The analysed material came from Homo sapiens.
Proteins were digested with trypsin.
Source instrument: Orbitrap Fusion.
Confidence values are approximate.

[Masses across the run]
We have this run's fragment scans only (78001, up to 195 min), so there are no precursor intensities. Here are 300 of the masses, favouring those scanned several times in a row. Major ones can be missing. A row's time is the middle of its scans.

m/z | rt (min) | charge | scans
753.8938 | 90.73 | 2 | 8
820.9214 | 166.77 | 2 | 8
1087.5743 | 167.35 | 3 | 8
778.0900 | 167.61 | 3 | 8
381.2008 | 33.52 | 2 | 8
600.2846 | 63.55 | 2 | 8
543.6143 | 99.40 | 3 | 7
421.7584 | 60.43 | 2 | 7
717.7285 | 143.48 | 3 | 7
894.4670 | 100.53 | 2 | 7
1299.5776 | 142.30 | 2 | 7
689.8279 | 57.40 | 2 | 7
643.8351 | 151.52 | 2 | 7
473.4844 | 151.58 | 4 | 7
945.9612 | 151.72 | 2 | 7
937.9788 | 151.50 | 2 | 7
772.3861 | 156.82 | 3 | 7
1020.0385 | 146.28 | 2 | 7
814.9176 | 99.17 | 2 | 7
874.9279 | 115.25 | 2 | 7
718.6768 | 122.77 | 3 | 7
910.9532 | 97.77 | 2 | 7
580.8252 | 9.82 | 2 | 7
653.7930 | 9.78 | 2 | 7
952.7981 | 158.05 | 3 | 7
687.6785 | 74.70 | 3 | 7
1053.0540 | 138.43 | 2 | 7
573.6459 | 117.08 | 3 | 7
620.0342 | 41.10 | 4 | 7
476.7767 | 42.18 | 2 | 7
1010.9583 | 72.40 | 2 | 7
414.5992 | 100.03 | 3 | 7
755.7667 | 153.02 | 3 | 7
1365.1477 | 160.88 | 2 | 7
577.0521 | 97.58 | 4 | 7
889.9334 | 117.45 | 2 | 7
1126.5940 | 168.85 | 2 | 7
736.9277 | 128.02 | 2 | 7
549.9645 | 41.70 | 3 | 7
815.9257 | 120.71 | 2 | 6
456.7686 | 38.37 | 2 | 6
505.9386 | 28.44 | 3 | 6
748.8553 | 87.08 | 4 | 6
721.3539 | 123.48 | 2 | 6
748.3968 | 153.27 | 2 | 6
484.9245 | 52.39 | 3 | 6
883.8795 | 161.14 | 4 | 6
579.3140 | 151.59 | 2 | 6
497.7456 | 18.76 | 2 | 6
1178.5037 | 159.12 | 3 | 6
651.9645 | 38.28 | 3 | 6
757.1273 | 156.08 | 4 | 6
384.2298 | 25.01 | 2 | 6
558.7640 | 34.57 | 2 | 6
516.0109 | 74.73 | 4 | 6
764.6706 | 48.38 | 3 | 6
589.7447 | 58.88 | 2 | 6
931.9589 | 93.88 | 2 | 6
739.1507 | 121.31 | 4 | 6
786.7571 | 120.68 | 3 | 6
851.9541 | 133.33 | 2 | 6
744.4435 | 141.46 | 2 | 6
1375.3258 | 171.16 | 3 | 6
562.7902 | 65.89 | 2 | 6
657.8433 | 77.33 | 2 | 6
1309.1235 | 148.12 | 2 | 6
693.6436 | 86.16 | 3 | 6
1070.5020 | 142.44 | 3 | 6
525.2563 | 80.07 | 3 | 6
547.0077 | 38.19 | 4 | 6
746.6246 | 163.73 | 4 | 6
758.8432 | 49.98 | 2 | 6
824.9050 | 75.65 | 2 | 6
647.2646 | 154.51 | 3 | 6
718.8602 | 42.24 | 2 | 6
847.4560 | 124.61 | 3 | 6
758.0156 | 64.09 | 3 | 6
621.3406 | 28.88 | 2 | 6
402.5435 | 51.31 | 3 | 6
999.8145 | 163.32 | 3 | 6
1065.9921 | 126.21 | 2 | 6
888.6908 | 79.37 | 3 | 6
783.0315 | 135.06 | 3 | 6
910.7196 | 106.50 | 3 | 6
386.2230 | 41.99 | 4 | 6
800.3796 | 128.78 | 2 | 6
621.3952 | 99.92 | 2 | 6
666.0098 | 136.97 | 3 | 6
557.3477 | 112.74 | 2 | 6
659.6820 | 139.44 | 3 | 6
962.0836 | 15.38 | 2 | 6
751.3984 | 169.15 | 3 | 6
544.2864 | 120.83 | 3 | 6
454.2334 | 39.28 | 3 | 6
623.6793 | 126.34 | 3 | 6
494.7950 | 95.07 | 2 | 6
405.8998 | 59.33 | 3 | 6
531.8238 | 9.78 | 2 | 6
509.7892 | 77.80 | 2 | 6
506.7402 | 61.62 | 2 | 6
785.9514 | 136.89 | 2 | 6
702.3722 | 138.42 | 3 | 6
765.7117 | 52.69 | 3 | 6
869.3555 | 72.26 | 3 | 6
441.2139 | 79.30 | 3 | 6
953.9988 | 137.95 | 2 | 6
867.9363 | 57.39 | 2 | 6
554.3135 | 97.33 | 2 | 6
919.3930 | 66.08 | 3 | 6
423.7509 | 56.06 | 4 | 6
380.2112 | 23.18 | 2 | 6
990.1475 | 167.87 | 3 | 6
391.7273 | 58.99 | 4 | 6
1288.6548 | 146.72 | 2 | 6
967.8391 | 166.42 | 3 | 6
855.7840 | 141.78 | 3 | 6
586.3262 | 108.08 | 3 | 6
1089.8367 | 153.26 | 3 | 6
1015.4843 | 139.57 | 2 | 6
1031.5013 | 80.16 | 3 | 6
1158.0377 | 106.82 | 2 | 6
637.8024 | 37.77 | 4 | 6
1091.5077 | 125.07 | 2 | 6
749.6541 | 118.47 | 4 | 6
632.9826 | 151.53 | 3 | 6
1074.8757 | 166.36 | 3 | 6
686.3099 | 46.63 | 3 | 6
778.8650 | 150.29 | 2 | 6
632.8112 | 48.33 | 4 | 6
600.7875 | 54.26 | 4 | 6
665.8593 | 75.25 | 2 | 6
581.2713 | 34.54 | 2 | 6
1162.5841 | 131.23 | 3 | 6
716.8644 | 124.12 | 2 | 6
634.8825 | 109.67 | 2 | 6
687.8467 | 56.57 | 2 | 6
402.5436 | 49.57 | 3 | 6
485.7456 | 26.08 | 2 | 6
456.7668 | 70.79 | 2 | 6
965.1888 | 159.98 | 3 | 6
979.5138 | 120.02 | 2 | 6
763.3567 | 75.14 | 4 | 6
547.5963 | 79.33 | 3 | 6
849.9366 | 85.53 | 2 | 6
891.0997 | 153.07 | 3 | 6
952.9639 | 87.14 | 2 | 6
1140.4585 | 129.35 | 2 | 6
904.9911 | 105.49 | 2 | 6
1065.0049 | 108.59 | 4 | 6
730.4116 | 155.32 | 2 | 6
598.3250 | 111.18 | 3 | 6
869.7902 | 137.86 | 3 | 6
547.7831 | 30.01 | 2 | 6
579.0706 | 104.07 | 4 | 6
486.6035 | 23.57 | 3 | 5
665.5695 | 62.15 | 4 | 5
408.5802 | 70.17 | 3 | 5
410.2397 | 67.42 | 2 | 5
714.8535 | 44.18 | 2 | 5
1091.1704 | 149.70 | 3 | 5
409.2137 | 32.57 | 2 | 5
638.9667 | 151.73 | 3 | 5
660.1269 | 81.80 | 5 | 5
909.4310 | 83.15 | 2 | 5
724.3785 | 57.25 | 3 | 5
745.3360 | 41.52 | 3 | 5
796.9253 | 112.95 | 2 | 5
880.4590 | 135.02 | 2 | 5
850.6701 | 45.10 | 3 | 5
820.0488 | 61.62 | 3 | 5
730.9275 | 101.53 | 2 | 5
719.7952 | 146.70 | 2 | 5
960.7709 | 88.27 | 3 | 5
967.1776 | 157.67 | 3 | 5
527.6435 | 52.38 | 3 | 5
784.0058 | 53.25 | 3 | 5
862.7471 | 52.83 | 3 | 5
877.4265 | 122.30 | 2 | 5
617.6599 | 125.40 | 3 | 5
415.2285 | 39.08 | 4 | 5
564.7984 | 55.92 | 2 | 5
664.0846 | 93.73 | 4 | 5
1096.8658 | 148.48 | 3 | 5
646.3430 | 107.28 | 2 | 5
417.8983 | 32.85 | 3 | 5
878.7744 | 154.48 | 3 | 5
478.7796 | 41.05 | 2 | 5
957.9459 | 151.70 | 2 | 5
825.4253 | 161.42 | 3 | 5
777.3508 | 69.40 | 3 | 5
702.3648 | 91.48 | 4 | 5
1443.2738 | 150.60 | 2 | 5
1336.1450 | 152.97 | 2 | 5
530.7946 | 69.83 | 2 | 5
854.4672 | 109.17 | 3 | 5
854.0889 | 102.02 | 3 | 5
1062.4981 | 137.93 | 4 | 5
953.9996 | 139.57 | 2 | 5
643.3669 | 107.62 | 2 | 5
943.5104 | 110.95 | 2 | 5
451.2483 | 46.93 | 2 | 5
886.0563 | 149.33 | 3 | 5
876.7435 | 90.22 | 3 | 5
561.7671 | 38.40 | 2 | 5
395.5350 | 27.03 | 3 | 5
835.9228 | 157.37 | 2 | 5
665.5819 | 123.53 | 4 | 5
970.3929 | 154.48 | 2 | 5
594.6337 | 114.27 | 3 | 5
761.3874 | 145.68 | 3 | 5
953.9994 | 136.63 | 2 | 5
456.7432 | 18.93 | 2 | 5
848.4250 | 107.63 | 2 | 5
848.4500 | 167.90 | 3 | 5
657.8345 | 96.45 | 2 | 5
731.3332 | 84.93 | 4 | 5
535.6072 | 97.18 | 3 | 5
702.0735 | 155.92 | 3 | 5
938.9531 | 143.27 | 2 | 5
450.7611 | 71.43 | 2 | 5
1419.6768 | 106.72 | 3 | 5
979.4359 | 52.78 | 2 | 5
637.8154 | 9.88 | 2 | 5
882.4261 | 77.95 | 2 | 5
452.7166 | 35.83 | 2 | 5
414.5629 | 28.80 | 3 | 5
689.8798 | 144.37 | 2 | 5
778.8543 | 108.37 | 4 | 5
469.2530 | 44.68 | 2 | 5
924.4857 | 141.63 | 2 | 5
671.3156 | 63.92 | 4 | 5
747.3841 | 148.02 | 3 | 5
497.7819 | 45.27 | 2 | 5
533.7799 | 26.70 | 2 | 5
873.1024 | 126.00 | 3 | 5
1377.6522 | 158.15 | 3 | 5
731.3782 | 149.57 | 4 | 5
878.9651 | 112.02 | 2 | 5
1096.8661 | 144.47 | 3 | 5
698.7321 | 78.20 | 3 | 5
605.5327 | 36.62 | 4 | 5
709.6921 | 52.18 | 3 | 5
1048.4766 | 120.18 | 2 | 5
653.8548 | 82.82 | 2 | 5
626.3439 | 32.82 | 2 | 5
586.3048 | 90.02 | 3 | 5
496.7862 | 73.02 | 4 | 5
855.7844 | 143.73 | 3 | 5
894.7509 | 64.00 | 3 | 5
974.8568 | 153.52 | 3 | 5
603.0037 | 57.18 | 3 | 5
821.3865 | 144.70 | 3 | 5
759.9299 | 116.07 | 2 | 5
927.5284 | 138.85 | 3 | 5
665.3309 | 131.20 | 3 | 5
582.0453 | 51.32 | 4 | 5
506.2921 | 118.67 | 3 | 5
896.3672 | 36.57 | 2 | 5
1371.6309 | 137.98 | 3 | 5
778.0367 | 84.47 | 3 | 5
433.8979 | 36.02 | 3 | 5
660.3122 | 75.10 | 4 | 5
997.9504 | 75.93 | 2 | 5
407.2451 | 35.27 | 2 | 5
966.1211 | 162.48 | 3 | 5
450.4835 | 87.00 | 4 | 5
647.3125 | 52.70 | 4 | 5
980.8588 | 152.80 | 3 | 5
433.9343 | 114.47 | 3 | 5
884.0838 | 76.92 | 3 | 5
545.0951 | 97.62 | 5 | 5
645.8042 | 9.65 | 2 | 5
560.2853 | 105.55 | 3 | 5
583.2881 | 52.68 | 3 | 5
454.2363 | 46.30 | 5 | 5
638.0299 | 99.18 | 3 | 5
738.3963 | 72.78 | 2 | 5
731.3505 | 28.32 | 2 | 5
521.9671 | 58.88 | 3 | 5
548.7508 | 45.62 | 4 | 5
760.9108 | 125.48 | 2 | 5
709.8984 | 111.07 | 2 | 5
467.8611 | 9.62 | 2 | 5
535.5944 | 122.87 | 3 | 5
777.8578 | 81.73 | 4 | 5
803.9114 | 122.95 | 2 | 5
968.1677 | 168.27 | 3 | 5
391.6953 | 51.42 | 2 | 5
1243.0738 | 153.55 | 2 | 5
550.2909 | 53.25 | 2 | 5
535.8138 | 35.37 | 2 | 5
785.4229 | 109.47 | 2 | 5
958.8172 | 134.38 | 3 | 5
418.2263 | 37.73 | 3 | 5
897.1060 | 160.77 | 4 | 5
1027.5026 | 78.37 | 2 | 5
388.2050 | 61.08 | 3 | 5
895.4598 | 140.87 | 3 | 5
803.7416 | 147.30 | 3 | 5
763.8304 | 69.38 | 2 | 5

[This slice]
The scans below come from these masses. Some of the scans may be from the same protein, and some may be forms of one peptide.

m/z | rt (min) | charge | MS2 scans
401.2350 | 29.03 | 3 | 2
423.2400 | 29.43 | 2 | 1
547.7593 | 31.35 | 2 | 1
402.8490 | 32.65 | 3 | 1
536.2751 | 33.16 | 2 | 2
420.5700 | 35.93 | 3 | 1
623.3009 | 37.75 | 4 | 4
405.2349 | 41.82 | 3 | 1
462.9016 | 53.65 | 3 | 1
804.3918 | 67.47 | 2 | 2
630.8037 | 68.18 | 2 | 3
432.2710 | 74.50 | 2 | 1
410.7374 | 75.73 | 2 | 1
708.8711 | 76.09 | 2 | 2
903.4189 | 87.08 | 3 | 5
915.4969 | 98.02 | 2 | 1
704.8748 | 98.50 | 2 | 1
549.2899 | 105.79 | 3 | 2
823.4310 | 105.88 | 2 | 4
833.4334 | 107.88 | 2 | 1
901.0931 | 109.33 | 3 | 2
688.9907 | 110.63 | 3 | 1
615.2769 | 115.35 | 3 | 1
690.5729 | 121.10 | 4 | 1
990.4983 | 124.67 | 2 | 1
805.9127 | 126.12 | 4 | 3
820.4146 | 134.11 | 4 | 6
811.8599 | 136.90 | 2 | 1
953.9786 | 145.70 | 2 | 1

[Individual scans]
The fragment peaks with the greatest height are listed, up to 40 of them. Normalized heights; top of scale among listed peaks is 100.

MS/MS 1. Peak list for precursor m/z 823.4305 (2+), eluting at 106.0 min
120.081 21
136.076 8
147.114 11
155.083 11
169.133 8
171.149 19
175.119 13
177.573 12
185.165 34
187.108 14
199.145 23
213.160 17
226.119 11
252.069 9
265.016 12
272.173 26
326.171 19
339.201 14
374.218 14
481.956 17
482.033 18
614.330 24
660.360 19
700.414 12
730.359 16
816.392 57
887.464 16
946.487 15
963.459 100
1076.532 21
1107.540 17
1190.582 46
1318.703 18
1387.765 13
Rank 1: LVGSVNLFSDENVPR
ID confidence: 99%
Source protein: Myb-binding protein 1A (MYBBP1A, Q9BQG0)
Fragment matches:
175.119	y1
272.173	y2
614.330	y5
816.392	y7
963.459	y8
1076.532	y9
1190.582	y10
213.160	b2
339.201	b4-H2O
185.165	a2
187.108	internal SV
120.081	Imm-F

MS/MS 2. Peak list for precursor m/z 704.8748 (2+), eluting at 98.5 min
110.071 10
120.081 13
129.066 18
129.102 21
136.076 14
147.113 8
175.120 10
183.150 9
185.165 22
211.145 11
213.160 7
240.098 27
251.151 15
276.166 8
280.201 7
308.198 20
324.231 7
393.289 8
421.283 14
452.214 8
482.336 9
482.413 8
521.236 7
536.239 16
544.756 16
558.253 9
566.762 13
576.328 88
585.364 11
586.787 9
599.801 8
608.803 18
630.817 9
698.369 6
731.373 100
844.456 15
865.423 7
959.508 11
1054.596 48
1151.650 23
Rank 1: (ac)-SQPPLLPASAETR
ID confidence: 99%
Source protein: Dedicator of cytokinesis protein 9 (DOCK9, Q9BZ29)
Fragment matches:
175.120	y1
276.166	y2
731.373	y7
844.456	y8
1054.596	y10
1151.650	y11
576.328	y11++
452.214	b4
240.098	b2-H2O
183.150	internal PL-CO
211.145	internal PL
308.198	internal PPL
324.231	internal PLL
421.283	internal PPLL

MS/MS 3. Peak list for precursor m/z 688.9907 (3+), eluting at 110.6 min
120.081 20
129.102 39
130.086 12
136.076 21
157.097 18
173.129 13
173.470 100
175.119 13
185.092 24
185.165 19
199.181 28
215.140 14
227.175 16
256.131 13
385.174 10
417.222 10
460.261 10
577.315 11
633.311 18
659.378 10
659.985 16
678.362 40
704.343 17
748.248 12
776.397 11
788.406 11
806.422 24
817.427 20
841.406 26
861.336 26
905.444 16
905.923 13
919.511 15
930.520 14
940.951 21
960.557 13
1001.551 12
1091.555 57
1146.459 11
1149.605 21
Rank 1: SPAESC(cm)DLLGDIQTC(cm)IRK
ID confidence: 99%
Source protein: Myb-binding protein 1A (MYBBP1A, Q9BQG0)
Fragment matches:
577.315	y4
678.362	y5
806.422	y6
919.511	y7
460.261	y7++
1091.555	y9
940.951	y16++
659.985	y17+++
185.092	b2
256.131	b3
385.174	b4
748.248	b7
861.336	b8
1146.459	b11
129.102	y1-H2O
130.086	y1-NH3
788.406	y6-H2O
157.097	a2

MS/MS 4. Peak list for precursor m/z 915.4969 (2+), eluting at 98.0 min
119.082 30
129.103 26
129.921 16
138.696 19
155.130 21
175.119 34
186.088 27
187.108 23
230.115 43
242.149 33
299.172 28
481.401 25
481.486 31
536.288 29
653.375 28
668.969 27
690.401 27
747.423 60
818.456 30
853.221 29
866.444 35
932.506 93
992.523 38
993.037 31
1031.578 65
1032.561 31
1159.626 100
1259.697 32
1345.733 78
Rank 1: LQGSVSVQVNAGPLAYAR
ID confidence: 99%
Source protein: Dedicator of cytokinesis protein 9 (DOCK9, Q9BZ29)
Fragment matches:
175.119	y1
690.401	y6
747.423	y7
818.456	y8
932.506	y9
1031.578	y10
1159.626	y11
1345.733	y13
242.149	b2
299.172	b3
653.375	b7-H2O
186.088	internal QG
187.108	internal SV

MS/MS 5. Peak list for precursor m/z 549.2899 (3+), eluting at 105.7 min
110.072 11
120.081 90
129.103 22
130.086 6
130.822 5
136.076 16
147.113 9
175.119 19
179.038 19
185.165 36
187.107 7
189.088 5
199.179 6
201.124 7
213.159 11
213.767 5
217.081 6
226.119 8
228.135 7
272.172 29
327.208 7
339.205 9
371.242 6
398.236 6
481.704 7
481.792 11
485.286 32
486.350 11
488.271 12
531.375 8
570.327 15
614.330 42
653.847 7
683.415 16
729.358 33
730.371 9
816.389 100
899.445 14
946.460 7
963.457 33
The same neutral mass as scan 1, at another charge and at about the same time. Recurring here: scan 1's b2, y1, y2, y5, y7 and y8.
Rank 1: LVGSVNLFSDENVPR
ID confidence: 99%
Source protein: Myb-binding protein 1A (MYBBP1A, Q9BQG0)
Fragment matches:
175.119	y1
272.172	y2
371.242	y3
485.286	y4
614.330	y5
729.358	y6
816.389	y7
963.457	y8
213.159	b2
570.327	b6
683.415	b7
339.205	b4-H2O
185.165	a2
187.107	internal SV
228.135	internal NL
120.081	Imm-F

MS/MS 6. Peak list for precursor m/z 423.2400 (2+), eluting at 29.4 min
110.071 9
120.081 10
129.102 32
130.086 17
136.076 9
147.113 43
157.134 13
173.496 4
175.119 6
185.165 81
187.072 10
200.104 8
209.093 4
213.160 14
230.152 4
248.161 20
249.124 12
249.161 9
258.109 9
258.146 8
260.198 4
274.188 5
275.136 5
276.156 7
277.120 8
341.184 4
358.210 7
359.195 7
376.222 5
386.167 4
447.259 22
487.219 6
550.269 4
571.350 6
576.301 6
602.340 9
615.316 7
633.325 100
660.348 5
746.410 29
Rank 1: VLGEAQTK
ID confidence: 99%
Source protein: Myb-binding protein 1A (MYBBP1A, Q9BQG0)
Fragment matches:
147.113	y1
248.161	y2
376.222	y3
447.259	y4
576.301	y5
633.325	y6
746.410	y7
213.160	b2
129.102	y1-H2O
130.086	y1-NH3
230.152	y2-H2O
358.210	y3-H2O
359.195	y3-NH3
615.316	y6-H2O
185.165	a2
187.072	internal GE
200.104	internal AQ
258.109	internal GEA
386.167	internal GEAQ

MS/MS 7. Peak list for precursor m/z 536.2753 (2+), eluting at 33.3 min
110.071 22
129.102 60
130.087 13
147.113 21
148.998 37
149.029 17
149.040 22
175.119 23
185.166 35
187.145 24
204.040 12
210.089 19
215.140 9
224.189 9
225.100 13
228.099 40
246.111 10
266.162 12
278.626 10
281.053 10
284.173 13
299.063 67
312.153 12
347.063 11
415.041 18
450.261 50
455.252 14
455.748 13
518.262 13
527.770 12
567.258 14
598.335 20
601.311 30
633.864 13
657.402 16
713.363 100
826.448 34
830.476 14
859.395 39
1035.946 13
Rank 1: GSTLDNSLHK
ID confidence: 99%
Source protein: Dedicator of cytokinesis protein 9 (DOCK9, Q9BZ29)
Fragment matches:
147.113	y1
284.173	y2
598.335	y5
713.363	y6
826.448	y7
246.111	b3
129.102	y1-H2O
130.087	y1-NH3
266.162	y2-H2O
455.252	y8-H2O++
228.099	b3-H2O
527.770	prec-NH3++
110.071	Imm-H

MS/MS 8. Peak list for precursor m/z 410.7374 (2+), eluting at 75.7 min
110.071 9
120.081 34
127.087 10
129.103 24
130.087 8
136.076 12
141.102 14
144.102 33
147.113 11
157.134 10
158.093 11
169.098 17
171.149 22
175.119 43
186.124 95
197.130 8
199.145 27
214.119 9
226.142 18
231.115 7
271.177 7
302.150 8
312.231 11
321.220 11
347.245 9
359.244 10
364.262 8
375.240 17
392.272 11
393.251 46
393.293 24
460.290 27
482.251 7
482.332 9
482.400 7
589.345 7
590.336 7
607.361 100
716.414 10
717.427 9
Rank 1: NVFTALR
ID confidence: 98%
Source protein: Dedicator of cytokinesis protein 9 (DOCK9, Q9BZ29)
Fragment matches:
175.119	y1
359.244	y3
460.290	y4
607.361	y5
214.119	b2
158.093	y1-NH3
271.177	y2-NH3
589.345	y5-H2O
590.336	y5-NH3
186.124	a2
120.081	Imm-F

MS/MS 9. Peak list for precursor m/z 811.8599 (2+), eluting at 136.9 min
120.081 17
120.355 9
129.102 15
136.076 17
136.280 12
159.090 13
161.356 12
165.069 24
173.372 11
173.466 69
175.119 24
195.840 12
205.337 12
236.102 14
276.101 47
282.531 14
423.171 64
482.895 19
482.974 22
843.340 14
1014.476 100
Rank 1: M(ox)QFWPASYLC(cm)FR
ID confidence: 90%
Source protein: Myb-binding protein 1A (MYBBP1A, Q9BQG0)
Fragment matches:
175.119	y1
1014.476	y8
276.101	b2
423.171	b3
120.081	Imm-F
136.076	Imm-Y
159.090	Imm-W

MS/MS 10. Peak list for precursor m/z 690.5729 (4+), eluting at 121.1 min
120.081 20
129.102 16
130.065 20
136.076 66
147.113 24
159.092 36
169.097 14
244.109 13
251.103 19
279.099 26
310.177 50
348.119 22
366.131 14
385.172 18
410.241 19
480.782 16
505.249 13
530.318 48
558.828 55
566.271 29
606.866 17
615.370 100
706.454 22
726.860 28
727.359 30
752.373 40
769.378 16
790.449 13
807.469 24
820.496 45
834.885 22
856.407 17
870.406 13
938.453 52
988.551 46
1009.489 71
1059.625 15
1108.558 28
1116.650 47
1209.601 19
Rank 1: YDSAPATDGSGTALGWTVAWK(cm)NNYR
ID confidence: 40%
Source protein: Streptavidin (P22629, Streptomyces avidinii), a common contaminant, if the peptide is right
Fragment matches:
566.271	y4
752.373	y5
938.453	y6
1009.489	y7
505.249	y7++
1108.558	y8
1209.601	y9
726.860	y11++
279.099	b2
366.131	b3
348.119	b3-H2O
251.103	a2
385.172	internal PATD
136.076	Imm-Y
159.092	Imm-W
727.359	y11++ isotope

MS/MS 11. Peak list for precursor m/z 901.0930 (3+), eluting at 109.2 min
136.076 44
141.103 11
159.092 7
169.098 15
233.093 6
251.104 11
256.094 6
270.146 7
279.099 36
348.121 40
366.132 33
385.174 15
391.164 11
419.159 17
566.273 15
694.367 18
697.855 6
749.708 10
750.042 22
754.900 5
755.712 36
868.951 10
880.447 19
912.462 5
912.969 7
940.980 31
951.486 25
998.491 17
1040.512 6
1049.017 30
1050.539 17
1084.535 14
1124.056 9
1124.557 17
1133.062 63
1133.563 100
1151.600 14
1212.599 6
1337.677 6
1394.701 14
Rank 1: YDSAPATDGSGTALGWTVAWKNNYR
ID confidence: 99%
Source protein: Streptavidin (P22629, Streptomyces avidinii), a common contaminant
Fragment matches:
566.273	y4
694.367	y5
880.447	y6
951.486	y7
1151.600	y9
1337.677	y10
1394.701	y11
697.855	y11++
868.951	y15++
912.462	y16++
940.980	y17++
998.491	y18++
1049.017	y19++
1084.535	y20++
1133.062	y21++
279.099	b2
366.132	b3
1040.512	y19-NH3++
1124.056	y21-H2O++
1124.557	y21-NH3++
348.121	b3-H2O
419.159	b4-H2O
251.104	a2
141.103	internal AP-CO
169.098	internal AP
270.146	internal PAT
385.174	internal PATD
136.076	Imm-Y
159.092	Imm-W
912.969	y16++ isotope
1133.563	y21++ isotope

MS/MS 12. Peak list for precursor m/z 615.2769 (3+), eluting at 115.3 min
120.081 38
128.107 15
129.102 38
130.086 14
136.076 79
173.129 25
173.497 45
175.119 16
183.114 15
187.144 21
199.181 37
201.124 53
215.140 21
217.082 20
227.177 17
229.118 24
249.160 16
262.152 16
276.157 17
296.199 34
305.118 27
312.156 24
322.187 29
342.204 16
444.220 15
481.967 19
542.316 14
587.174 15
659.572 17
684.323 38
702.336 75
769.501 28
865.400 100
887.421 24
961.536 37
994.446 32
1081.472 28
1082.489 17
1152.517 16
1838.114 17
Rank 1: no confident match

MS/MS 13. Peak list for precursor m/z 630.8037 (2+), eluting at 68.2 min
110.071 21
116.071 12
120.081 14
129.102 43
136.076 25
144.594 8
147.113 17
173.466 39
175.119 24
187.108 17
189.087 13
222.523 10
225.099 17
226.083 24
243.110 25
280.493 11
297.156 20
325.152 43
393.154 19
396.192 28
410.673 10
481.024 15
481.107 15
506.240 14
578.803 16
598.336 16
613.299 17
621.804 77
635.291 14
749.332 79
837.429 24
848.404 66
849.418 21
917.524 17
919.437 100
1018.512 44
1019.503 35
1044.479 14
Rank 1: QNVAVNELC(cm)GR
ID confidence: 99%
Source protein: Zyxin (ZYX, Q15942)
Fragment matches:
175.119	y1
393.154	y3
506.240	y4
635.291	y5
749.332	y6
848.404	y7
919.437	y8
1018.512	y9
243.110	b2
225.099	b2-H2O
226.083	b2-NH3
325.152	b3-NH3
396.192	b4-NH3
621.804	prec-H2O++

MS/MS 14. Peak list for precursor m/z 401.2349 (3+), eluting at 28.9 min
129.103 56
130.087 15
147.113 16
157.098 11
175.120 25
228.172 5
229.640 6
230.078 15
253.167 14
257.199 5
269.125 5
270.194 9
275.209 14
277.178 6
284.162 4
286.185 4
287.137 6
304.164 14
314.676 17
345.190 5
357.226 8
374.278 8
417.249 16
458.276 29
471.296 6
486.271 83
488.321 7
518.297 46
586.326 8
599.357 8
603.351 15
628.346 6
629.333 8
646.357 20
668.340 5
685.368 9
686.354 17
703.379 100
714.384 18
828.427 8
Rank 1: LRSEIDNVKK
ID confidence: 99%
Source protein: Keratin, type II cytoskeletal 1 (KRT1, P04264) (or a close relative), a common contaminant
Fragment matches:
147.113	y1
275.209	y2
374.278	y3
488.321	y4
603.351	y5
270.194	b2
357.226	b3
486.271	b4
599.357	b5
714.384	b6
828.427	b7
129.103	y1-H2O
130.087	y1-NH3
257.199	y2-H2O
471.296	y4-NH3
586.326	y5-NH3
253.167	b2-NH3
458.276	a4

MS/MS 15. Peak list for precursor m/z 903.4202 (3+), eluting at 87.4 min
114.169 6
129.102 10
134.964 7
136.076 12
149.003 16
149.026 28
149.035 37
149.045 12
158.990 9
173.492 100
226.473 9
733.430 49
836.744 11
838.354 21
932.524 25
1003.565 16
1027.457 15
Rank 1: unidentified

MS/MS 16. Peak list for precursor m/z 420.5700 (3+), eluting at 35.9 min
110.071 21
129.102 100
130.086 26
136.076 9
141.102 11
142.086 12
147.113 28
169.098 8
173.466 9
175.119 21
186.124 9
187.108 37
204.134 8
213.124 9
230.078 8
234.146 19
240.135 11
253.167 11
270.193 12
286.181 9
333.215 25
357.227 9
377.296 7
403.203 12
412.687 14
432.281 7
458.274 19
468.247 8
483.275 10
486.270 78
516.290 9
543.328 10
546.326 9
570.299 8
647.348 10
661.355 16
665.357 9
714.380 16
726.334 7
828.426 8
Compared with scan 14, the neutral mass is about 58.01 Da heavier. Shared peaks include that scan's b2, b3, b4, b6, b7 and y1. Shifted by that mass: scan 14's y2 to 333.215, y3 to 432.281, y4 to 546.326, y5 to 661.355.
Rank 1: LRSEIDNVK(cm)K
ID confidence: 75%
Source protein: Keratin, type II cytoskeletal 1 (KRT1, P04264) (or a close relative), a common contaminant, if the peptide is right
Fragment matches:
147.113	y1
333.215	y2
432.281	y3
546.326	y4
661.355	y5
270.193	b2
357.227	b3
486.270	b4
714.380	b6
828.426	b7
129.102	y1-H2O
130.086	y1-NH3
253.167	b2-NH3
458.274	a4

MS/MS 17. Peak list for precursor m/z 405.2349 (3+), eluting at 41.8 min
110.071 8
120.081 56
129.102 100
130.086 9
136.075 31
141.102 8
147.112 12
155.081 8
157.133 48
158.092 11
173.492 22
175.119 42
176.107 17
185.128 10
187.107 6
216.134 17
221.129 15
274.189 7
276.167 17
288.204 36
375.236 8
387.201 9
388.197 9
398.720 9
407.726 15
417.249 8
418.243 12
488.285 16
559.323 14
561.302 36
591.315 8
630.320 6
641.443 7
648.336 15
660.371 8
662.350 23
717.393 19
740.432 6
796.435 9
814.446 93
Rank 1: ALSKPGTAAELR
ID confidence: 99%
Source protein: Dedicator of cytokinesis protein 9 (DOCK9, Q9BZ29)
Fragment matches:
175.119	y1
288.204	y2
417.249	y3
488.285	y4
559.323	y5
660.371	y6
717.393	y7
814.446	y8
407.726	y8++
185.128	b2
158.092	y1-NH3
796.435	y8-H2O
398.720	y8-H2O++
157.133	a2
155.081	internal PG
216.134	internal SK

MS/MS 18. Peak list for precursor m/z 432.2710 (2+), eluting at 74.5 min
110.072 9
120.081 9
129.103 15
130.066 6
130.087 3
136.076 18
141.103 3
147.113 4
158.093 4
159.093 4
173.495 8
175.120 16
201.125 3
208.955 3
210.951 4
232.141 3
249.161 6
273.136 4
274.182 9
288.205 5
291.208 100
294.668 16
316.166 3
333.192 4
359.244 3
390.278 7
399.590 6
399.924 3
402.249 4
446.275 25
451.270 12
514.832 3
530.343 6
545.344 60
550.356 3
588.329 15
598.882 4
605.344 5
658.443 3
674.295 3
Rank 1: unidentified

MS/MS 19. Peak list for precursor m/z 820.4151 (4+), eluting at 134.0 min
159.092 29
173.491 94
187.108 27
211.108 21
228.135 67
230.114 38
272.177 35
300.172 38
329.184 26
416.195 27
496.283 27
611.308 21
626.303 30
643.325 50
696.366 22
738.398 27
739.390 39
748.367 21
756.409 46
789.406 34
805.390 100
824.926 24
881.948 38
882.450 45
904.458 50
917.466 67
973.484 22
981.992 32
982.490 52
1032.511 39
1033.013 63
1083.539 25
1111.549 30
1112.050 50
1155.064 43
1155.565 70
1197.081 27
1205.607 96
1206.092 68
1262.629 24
Rank 1: INTQWLLTSGTTEANAWK(cm)STLVGHDTFTK
ID confidence: 75%
Source protein: Streptavidin (P22629, Streptomyces avidinii), a common contaminant, if the peptide is right
Fragment matches:
496.283	y4
611.308	y5
748.367	y6
805.390	y7
904.458	y8
696.366	y12++
789.406	y13++
824.926	y14++
881.948	y15++
917.466	y16++
981.992	y17++
1032.511	y18++
1111.549	y20++
1155.064	y21++
228.135	b2
329.184	b3
643.325	b5
756.409	b6
973.484	y17-NH3++
1197.081	y22-NH3++
211.108	b2-NH3
626.303	b5-NH3
738.398	b6-H2O
230.114	internal TQ
272.177	internal WL-CO
300.172	internal WL
416.195	internal TQW
159.092	Imm-W
882.450	y15++ isotope
982.490	y17++ isotope
1033.013	y18++ isotope
1112.050	y20++ isotope
1155.565	y21++ isotope

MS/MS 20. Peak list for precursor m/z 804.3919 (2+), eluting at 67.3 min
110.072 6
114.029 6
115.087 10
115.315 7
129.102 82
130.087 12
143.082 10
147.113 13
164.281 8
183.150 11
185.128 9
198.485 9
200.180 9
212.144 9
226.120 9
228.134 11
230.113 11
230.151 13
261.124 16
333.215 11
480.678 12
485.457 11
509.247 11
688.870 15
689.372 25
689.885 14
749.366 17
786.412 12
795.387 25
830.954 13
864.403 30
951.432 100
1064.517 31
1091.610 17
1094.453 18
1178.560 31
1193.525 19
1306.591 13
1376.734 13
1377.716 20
Rank 1: AASSLNLSN(deam)GETESVK
ID confidence: 98%
Source protein: Mitogen-activated protein kinase kinase kinase kinase 4 (MAP4K4, O95819)
Fragment matches:
147.113	y1
333.215	y3
749.366	y7
864.403	y8
951.432	y9
1064.517	y10
1178.560	y11
143.082	b2
230.113	b3
129.102	y1-H2O
130.087	y1-NH3
115.087	a2
795.387	prec-H2O++
228.134	internal LN

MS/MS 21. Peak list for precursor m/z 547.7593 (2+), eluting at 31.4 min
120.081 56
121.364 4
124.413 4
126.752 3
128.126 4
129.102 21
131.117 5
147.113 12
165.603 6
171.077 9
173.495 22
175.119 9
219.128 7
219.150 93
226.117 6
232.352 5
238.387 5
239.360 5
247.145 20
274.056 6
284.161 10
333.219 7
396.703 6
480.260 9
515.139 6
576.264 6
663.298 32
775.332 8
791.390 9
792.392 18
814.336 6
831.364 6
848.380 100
Rank 1: FVGQSGQEDK
ID confidence: 90%
Source protein: ATP-dependent RNA helicase DDX54 (DDX54, Q8TDD1)
Fragment matches:
147.113	y1
576.264	y5
663.298	y6
848.380	y8
247.145	b2
129.102	y1-H2O
219.150	a2
120.081	Imm-F

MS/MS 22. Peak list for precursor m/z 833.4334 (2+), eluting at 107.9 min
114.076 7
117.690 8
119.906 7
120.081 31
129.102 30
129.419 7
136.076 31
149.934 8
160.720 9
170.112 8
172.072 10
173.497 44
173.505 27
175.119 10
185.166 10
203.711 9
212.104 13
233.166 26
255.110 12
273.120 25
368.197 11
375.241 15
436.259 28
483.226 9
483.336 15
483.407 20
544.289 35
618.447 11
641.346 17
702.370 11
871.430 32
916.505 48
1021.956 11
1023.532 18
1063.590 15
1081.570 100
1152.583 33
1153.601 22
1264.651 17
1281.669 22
Rank 1: GNTLKEDWIAYISR
ID confidence: 90%
Source protein: Mitogen-activated protein kinase kinase kinase kinase 4 (MAP4K4, O95819)
Fragment matches:
175.119	y1
375.241	y3
1023.532	y8
1152.583	y9
172.072	b2
273.120	b3
255.110	b3-H2O
368.197	b4-H2O
136.076	Imm-Y

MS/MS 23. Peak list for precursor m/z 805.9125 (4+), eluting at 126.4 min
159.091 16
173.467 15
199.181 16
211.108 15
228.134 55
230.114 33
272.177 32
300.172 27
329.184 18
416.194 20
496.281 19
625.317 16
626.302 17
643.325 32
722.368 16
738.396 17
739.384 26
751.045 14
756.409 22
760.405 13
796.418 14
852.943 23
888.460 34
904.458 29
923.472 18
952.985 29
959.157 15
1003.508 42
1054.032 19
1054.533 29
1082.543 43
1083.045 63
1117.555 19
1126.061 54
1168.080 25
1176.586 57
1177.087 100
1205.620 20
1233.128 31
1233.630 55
Rank 1: INTQWLLTSGTTEANAWKSTLVGHDTFTK
ID confidence: 99%
Source protein: Streptavidin (P22629, Streptomyces avidinii), a common contaminant
Fragment matches:
496.281	y4
904.458	y8
1205.620	y11
760.405	y13++
852.943	y15++
888.460	y16++
952.985	y17++
1003.508	y18++
1054.032	y19++
1082.543	y20++
1126.061	y21++
751.045	y21+++
1176.586	y22++
1233.128	y23++
228.134	b2
329.184	b3
643.325	b5
756.409	b6
1117.555	y21-NH3++
1168.080	y22-NH3++
211.108	b2-NH3
625.317	b5-H2O
626.302	b5-NH3
738.396	b6-H2O
739.384	b6-NH3
230.114	internal TQ
272.177	internal WL-CO
300.172	internal WL
416.194	internal TQW
159.091	Imm-W
1054.533	y19++ isotope
1083.045	y20++ isotope
1177.087	y22++ isotope
1233.630	y23++ isotope

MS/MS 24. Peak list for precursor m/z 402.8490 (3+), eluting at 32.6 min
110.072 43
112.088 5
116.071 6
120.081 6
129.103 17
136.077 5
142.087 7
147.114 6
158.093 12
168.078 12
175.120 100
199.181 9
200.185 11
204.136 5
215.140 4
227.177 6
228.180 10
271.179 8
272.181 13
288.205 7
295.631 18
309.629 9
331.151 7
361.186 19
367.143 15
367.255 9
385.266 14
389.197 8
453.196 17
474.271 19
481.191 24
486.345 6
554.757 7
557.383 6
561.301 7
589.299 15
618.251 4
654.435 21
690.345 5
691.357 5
Rank 1: RYC(cm)HDLGER
ID confidence: 99%
Source protein: Myb-binding protein 1A (MYBBP1A, Q9BQG0)
Fragment matches:
175.120	y1
361.186	y3
474.271	y4
589.299	y5
481.191	b3
618.251	b4
309.629	b4++
367.143	b5++
158.093	y1-NH3
453.196	a3
110.072	Imm-H
112.088	Imm-R-NH3
136.077	Imm-Y

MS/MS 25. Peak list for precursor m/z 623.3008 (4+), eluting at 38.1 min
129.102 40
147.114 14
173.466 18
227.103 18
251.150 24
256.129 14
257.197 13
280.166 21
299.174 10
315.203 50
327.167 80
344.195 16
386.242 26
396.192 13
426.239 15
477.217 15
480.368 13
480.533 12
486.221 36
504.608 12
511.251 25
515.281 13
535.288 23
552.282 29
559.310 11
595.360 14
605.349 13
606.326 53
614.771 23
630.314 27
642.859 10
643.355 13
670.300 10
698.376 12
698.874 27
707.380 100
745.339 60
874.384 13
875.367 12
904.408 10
Rank 1: unidentified

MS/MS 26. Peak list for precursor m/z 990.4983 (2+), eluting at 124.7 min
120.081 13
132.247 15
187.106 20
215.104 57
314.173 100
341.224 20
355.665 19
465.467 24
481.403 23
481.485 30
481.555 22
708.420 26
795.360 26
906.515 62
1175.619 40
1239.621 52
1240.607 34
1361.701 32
Rank 1: DVVLQWGEM(ox)PTSVAYIR
ID confidence: 90%
Source protein: Mitogen-activated protein kinase kinase kinase kinase 4 (MAP4K4, O95819)
Fragment matches:
906.515	y8
1239.621	y11
215.104	b2
314.173	b3
187.106	a2

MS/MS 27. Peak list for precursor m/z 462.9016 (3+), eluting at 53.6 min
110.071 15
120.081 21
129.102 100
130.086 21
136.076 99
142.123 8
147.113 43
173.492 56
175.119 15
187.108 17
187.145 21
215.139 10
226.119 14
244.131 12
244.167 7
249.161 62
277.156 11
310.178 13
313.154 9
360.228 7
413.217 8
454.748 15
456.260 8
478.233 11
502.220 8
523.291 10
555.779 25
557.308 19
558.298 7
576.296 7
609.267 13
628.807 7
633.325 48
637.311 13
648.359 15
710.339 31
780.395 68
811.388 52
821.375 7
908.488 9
Rank 1: LYSDKFGSENVK
ID confidence: 99%
Source protein: Dedicator of cytokinesis protein 9 (DOCK9, Q9BZ29)
Fragment matches:
147.113	y1
360.228	y3
576.296	y5
633.325	y6
780.395	y7
908.488	y8
454.748	y8++
555.779	y10++
637.311	y11++
277.156	b2
129.102	y1-H2O
130.086	y1-NH3
249.161	a2
244.131	internal DK
478.233	internal SDKF
120.081	Imm-F
136.076	Imm-Y

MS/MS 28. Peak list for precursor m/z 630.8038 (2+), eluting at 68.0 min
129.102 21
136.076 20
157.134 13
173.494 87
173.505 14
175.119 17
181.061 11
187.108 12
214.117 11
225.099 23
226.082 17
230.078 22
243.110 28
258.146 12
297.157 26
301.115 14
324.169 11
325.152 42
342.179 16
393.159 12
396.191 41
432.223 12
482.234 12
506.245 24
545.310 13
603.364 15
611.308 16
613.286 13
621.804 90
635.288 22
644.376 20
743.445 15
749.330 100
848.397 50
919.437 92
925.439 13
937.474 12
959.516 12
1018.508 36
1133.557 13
Same precursor as scan 13 and at about the same time. The peaks in common include that scan's y1, y3, y4, y5, y6, y7, y8 and y9.
Rank 1: QNVAVNELC(cm)GR
ID confidence: 99%
Source protein: Zyxin (ZYX, Q15942)
Fragment matches:
175.119	y1
393.159	y3
506.245	y4
635.288	y5
749.330	y6
848.397	y7
919.437	y8
1018.508	y9
243.110	b2
342.179	b3
225.099	b2-H2O
226.082	b2-NH3
324.169	b3-H2O
325.152	b3-NH3
396.191	b4-NH3
621.804	prec-H2O++

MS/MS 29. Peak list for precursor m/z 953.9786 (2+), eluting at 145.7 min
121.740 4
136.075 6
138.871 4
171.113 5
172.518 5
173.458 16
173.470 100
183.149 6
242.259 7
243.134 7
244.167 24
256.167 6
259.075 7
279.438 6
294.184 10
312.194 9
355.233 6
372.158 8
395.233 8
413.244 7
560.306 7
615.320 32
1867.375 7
Rank 1: TPITFEVEEFVPC(cm)IPK
ID confidence: 90%
Source protein: Dedicator of cytokinesis protein 9 (DOCK9, Q9BZ29)
Fragment matches:
244.167	y2
615.320	y5
312.194	b3
413.244	b4
560.306	b5
294.184	b3-H2O
395.233	b4-H2O
171.113	a2
372.158	internal PC(cm)I

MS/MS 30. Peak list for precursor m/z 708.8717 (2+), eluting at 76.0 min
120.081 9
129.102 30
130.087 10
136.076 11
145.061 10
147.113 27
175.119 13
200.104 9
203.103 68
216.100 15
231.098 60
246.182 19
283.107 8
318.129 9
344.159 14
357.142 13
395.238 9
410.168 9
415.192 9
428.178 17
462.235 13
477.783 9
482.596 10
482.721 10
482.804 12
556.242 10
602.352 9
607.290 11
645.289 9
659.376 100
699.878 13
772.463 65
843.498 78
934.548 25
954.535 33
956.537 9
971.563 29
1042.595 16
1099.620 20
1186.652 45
Rank 1: TESGAQALGNELVK
ID confidence: 99%
Source protein: Dedicator of cytokinesis protein 9 (DOCK9, Q9BZ29)
Fragment matches:
147.113	y1
246.182	y2
602.352	y5
659.376	y6
772.463	y7
843.498	y8
971.563	y9
1042.595	y10
1099.620	y11
1186.652	y12
231.098	b2
318.129	b3
645.289	b7
129.102	y1-H2O
130.087	y1-NH3
954.535	y9-NH3
357.142	b4-H2O
428.178	b5-H2O
556.242	b6-H2O
203.103	a2
699.878	prec-H2O++
145.061	internal SG
200.104	internal AQ
216.100	internal SGA
344.159	internal SGAQ

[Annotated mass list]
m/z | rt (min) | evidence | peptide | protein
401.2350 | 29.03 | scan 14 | LRSEIDNVKK | KRT1 (or a close relative), a contaminant
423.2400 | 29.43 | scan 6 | VLGEAQTK | MYBBP1A
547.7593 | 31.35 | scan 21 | FVGQSGQEDK | DDX54
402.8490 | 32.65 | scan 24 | RYC(cm)HDLGER | MYBBP1A
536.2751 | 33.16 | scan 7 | GSTLDNSLHK | DOCK9
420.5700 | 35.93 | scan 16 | LRSEIDNVK(cm)K (uncertain) | KRT1 (or a close relative), a contaminant, if the peptide is right
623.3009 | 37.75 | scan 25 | not assigned | -
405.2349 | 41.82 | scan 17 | ALSKPGTAAELR | DOCK9
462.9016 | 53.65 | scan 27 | LYSDKFGSENVK | DOCK9
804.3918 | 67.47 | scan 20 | AASSLNLSN(deam)GETESVK | MAP4K4
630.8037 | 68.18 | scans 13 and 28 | QNVAVNELC(cm)GR | ZYX
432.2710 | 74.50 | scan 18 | not assigned | -
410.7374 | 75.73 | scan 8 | NVFTALR | DOCK9
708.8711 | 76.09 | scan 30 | TESGAQALGNELVK | DOCK9
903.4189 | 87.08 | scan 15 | not assigned | -
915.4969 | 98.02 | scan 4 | LQGSVSVQVNAGPLAYAR | DOCK9
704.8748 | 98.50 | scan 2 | (ac)-SQPPLLPASAETR | DOCK9
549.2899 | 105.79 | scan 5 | LVGSVNLFSDENVPR | MYBBP1A
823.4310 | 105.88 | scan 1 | LVGSVNLFSDENVPR | MYBBP1A
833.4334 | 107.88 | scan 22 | GNTLKEDWIAYISR | MAP4K4
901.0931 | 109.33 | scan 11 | YDSAPATDGSGTALGWTVAWKNNYR | Streptavidin (P22629) of Streptomyces avidinii, a contaminant
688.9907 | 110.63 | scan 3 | SPAESC(cm)DLLGDIQTC(cm)IRK | MYBBP1A
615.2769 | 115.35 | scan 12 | not assigned | -
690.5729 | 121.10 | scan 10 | YDSAPATDGSGTALGWTVAWK(cm)NNYR (only a guess) | Streptavidin (P22629) of Streptomyces avidinii, a contaminant, if the peptide is right
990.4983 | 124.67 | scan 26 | DVVLQWGEM(ox)PTSVAYIR | MAP4K4
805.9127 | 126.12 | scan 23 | INTQWLLTSGTTEANAWKSTLVGHDTFTK | Streptavidin (P22629) of Streptomyces avidinii, a contaminant
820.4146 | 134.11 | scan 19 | INTQWLLTSGTTEANAWK(cm)STLVGHDTFTK (uncertain) | Streptavidin (P22629) of Streptomyces avidinii, a contaminant, if the peptide is right
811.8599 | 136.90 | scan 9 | M(ox)QFWPASYLC(cm)FR | MYBBP1A
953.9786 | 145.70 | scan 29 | TPITFEVEEFVPC(cm)IPK | DOCK9

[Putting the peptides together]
- Scans 1, 3, 5, 6, 9 and 24: 5 peptides of Myb-binding protein 1A (MYBBP1A, Q9BQG0). These scans cover residues 232-246, 296-307, 609-626, 888-896 and 1069-1076 of its 1328 residues.
- Scans 2, 4, 7, 8, 17, 27, 29 and 30: 8 peptides of Dedicator of cytokinesis protein 9 (DOCK9, Q9BZ29). These scans cover residues 2-14, 19-30, 616-631, 838-851, 1215-1224, 1451-1457, 1835-1846 and 1980-1997 of its 2069 residues.
- Scans 11 and 23: 2 peptides of Streptavidin (P22629, Streptomyces avidinii), a common contaminant. These scans cover residues 84-108 and 128-156 of its 183 residues. Scans 10 and 19 may belong here too.
- Scans 20, 22 and 26: 3 peptides of Mitogen-activated protein kinase kinase kinase kinase 4 (MAP4K4, O95819). These scans cover residues 122-135, 798-813 and 1153-1169 of its 1239 residues.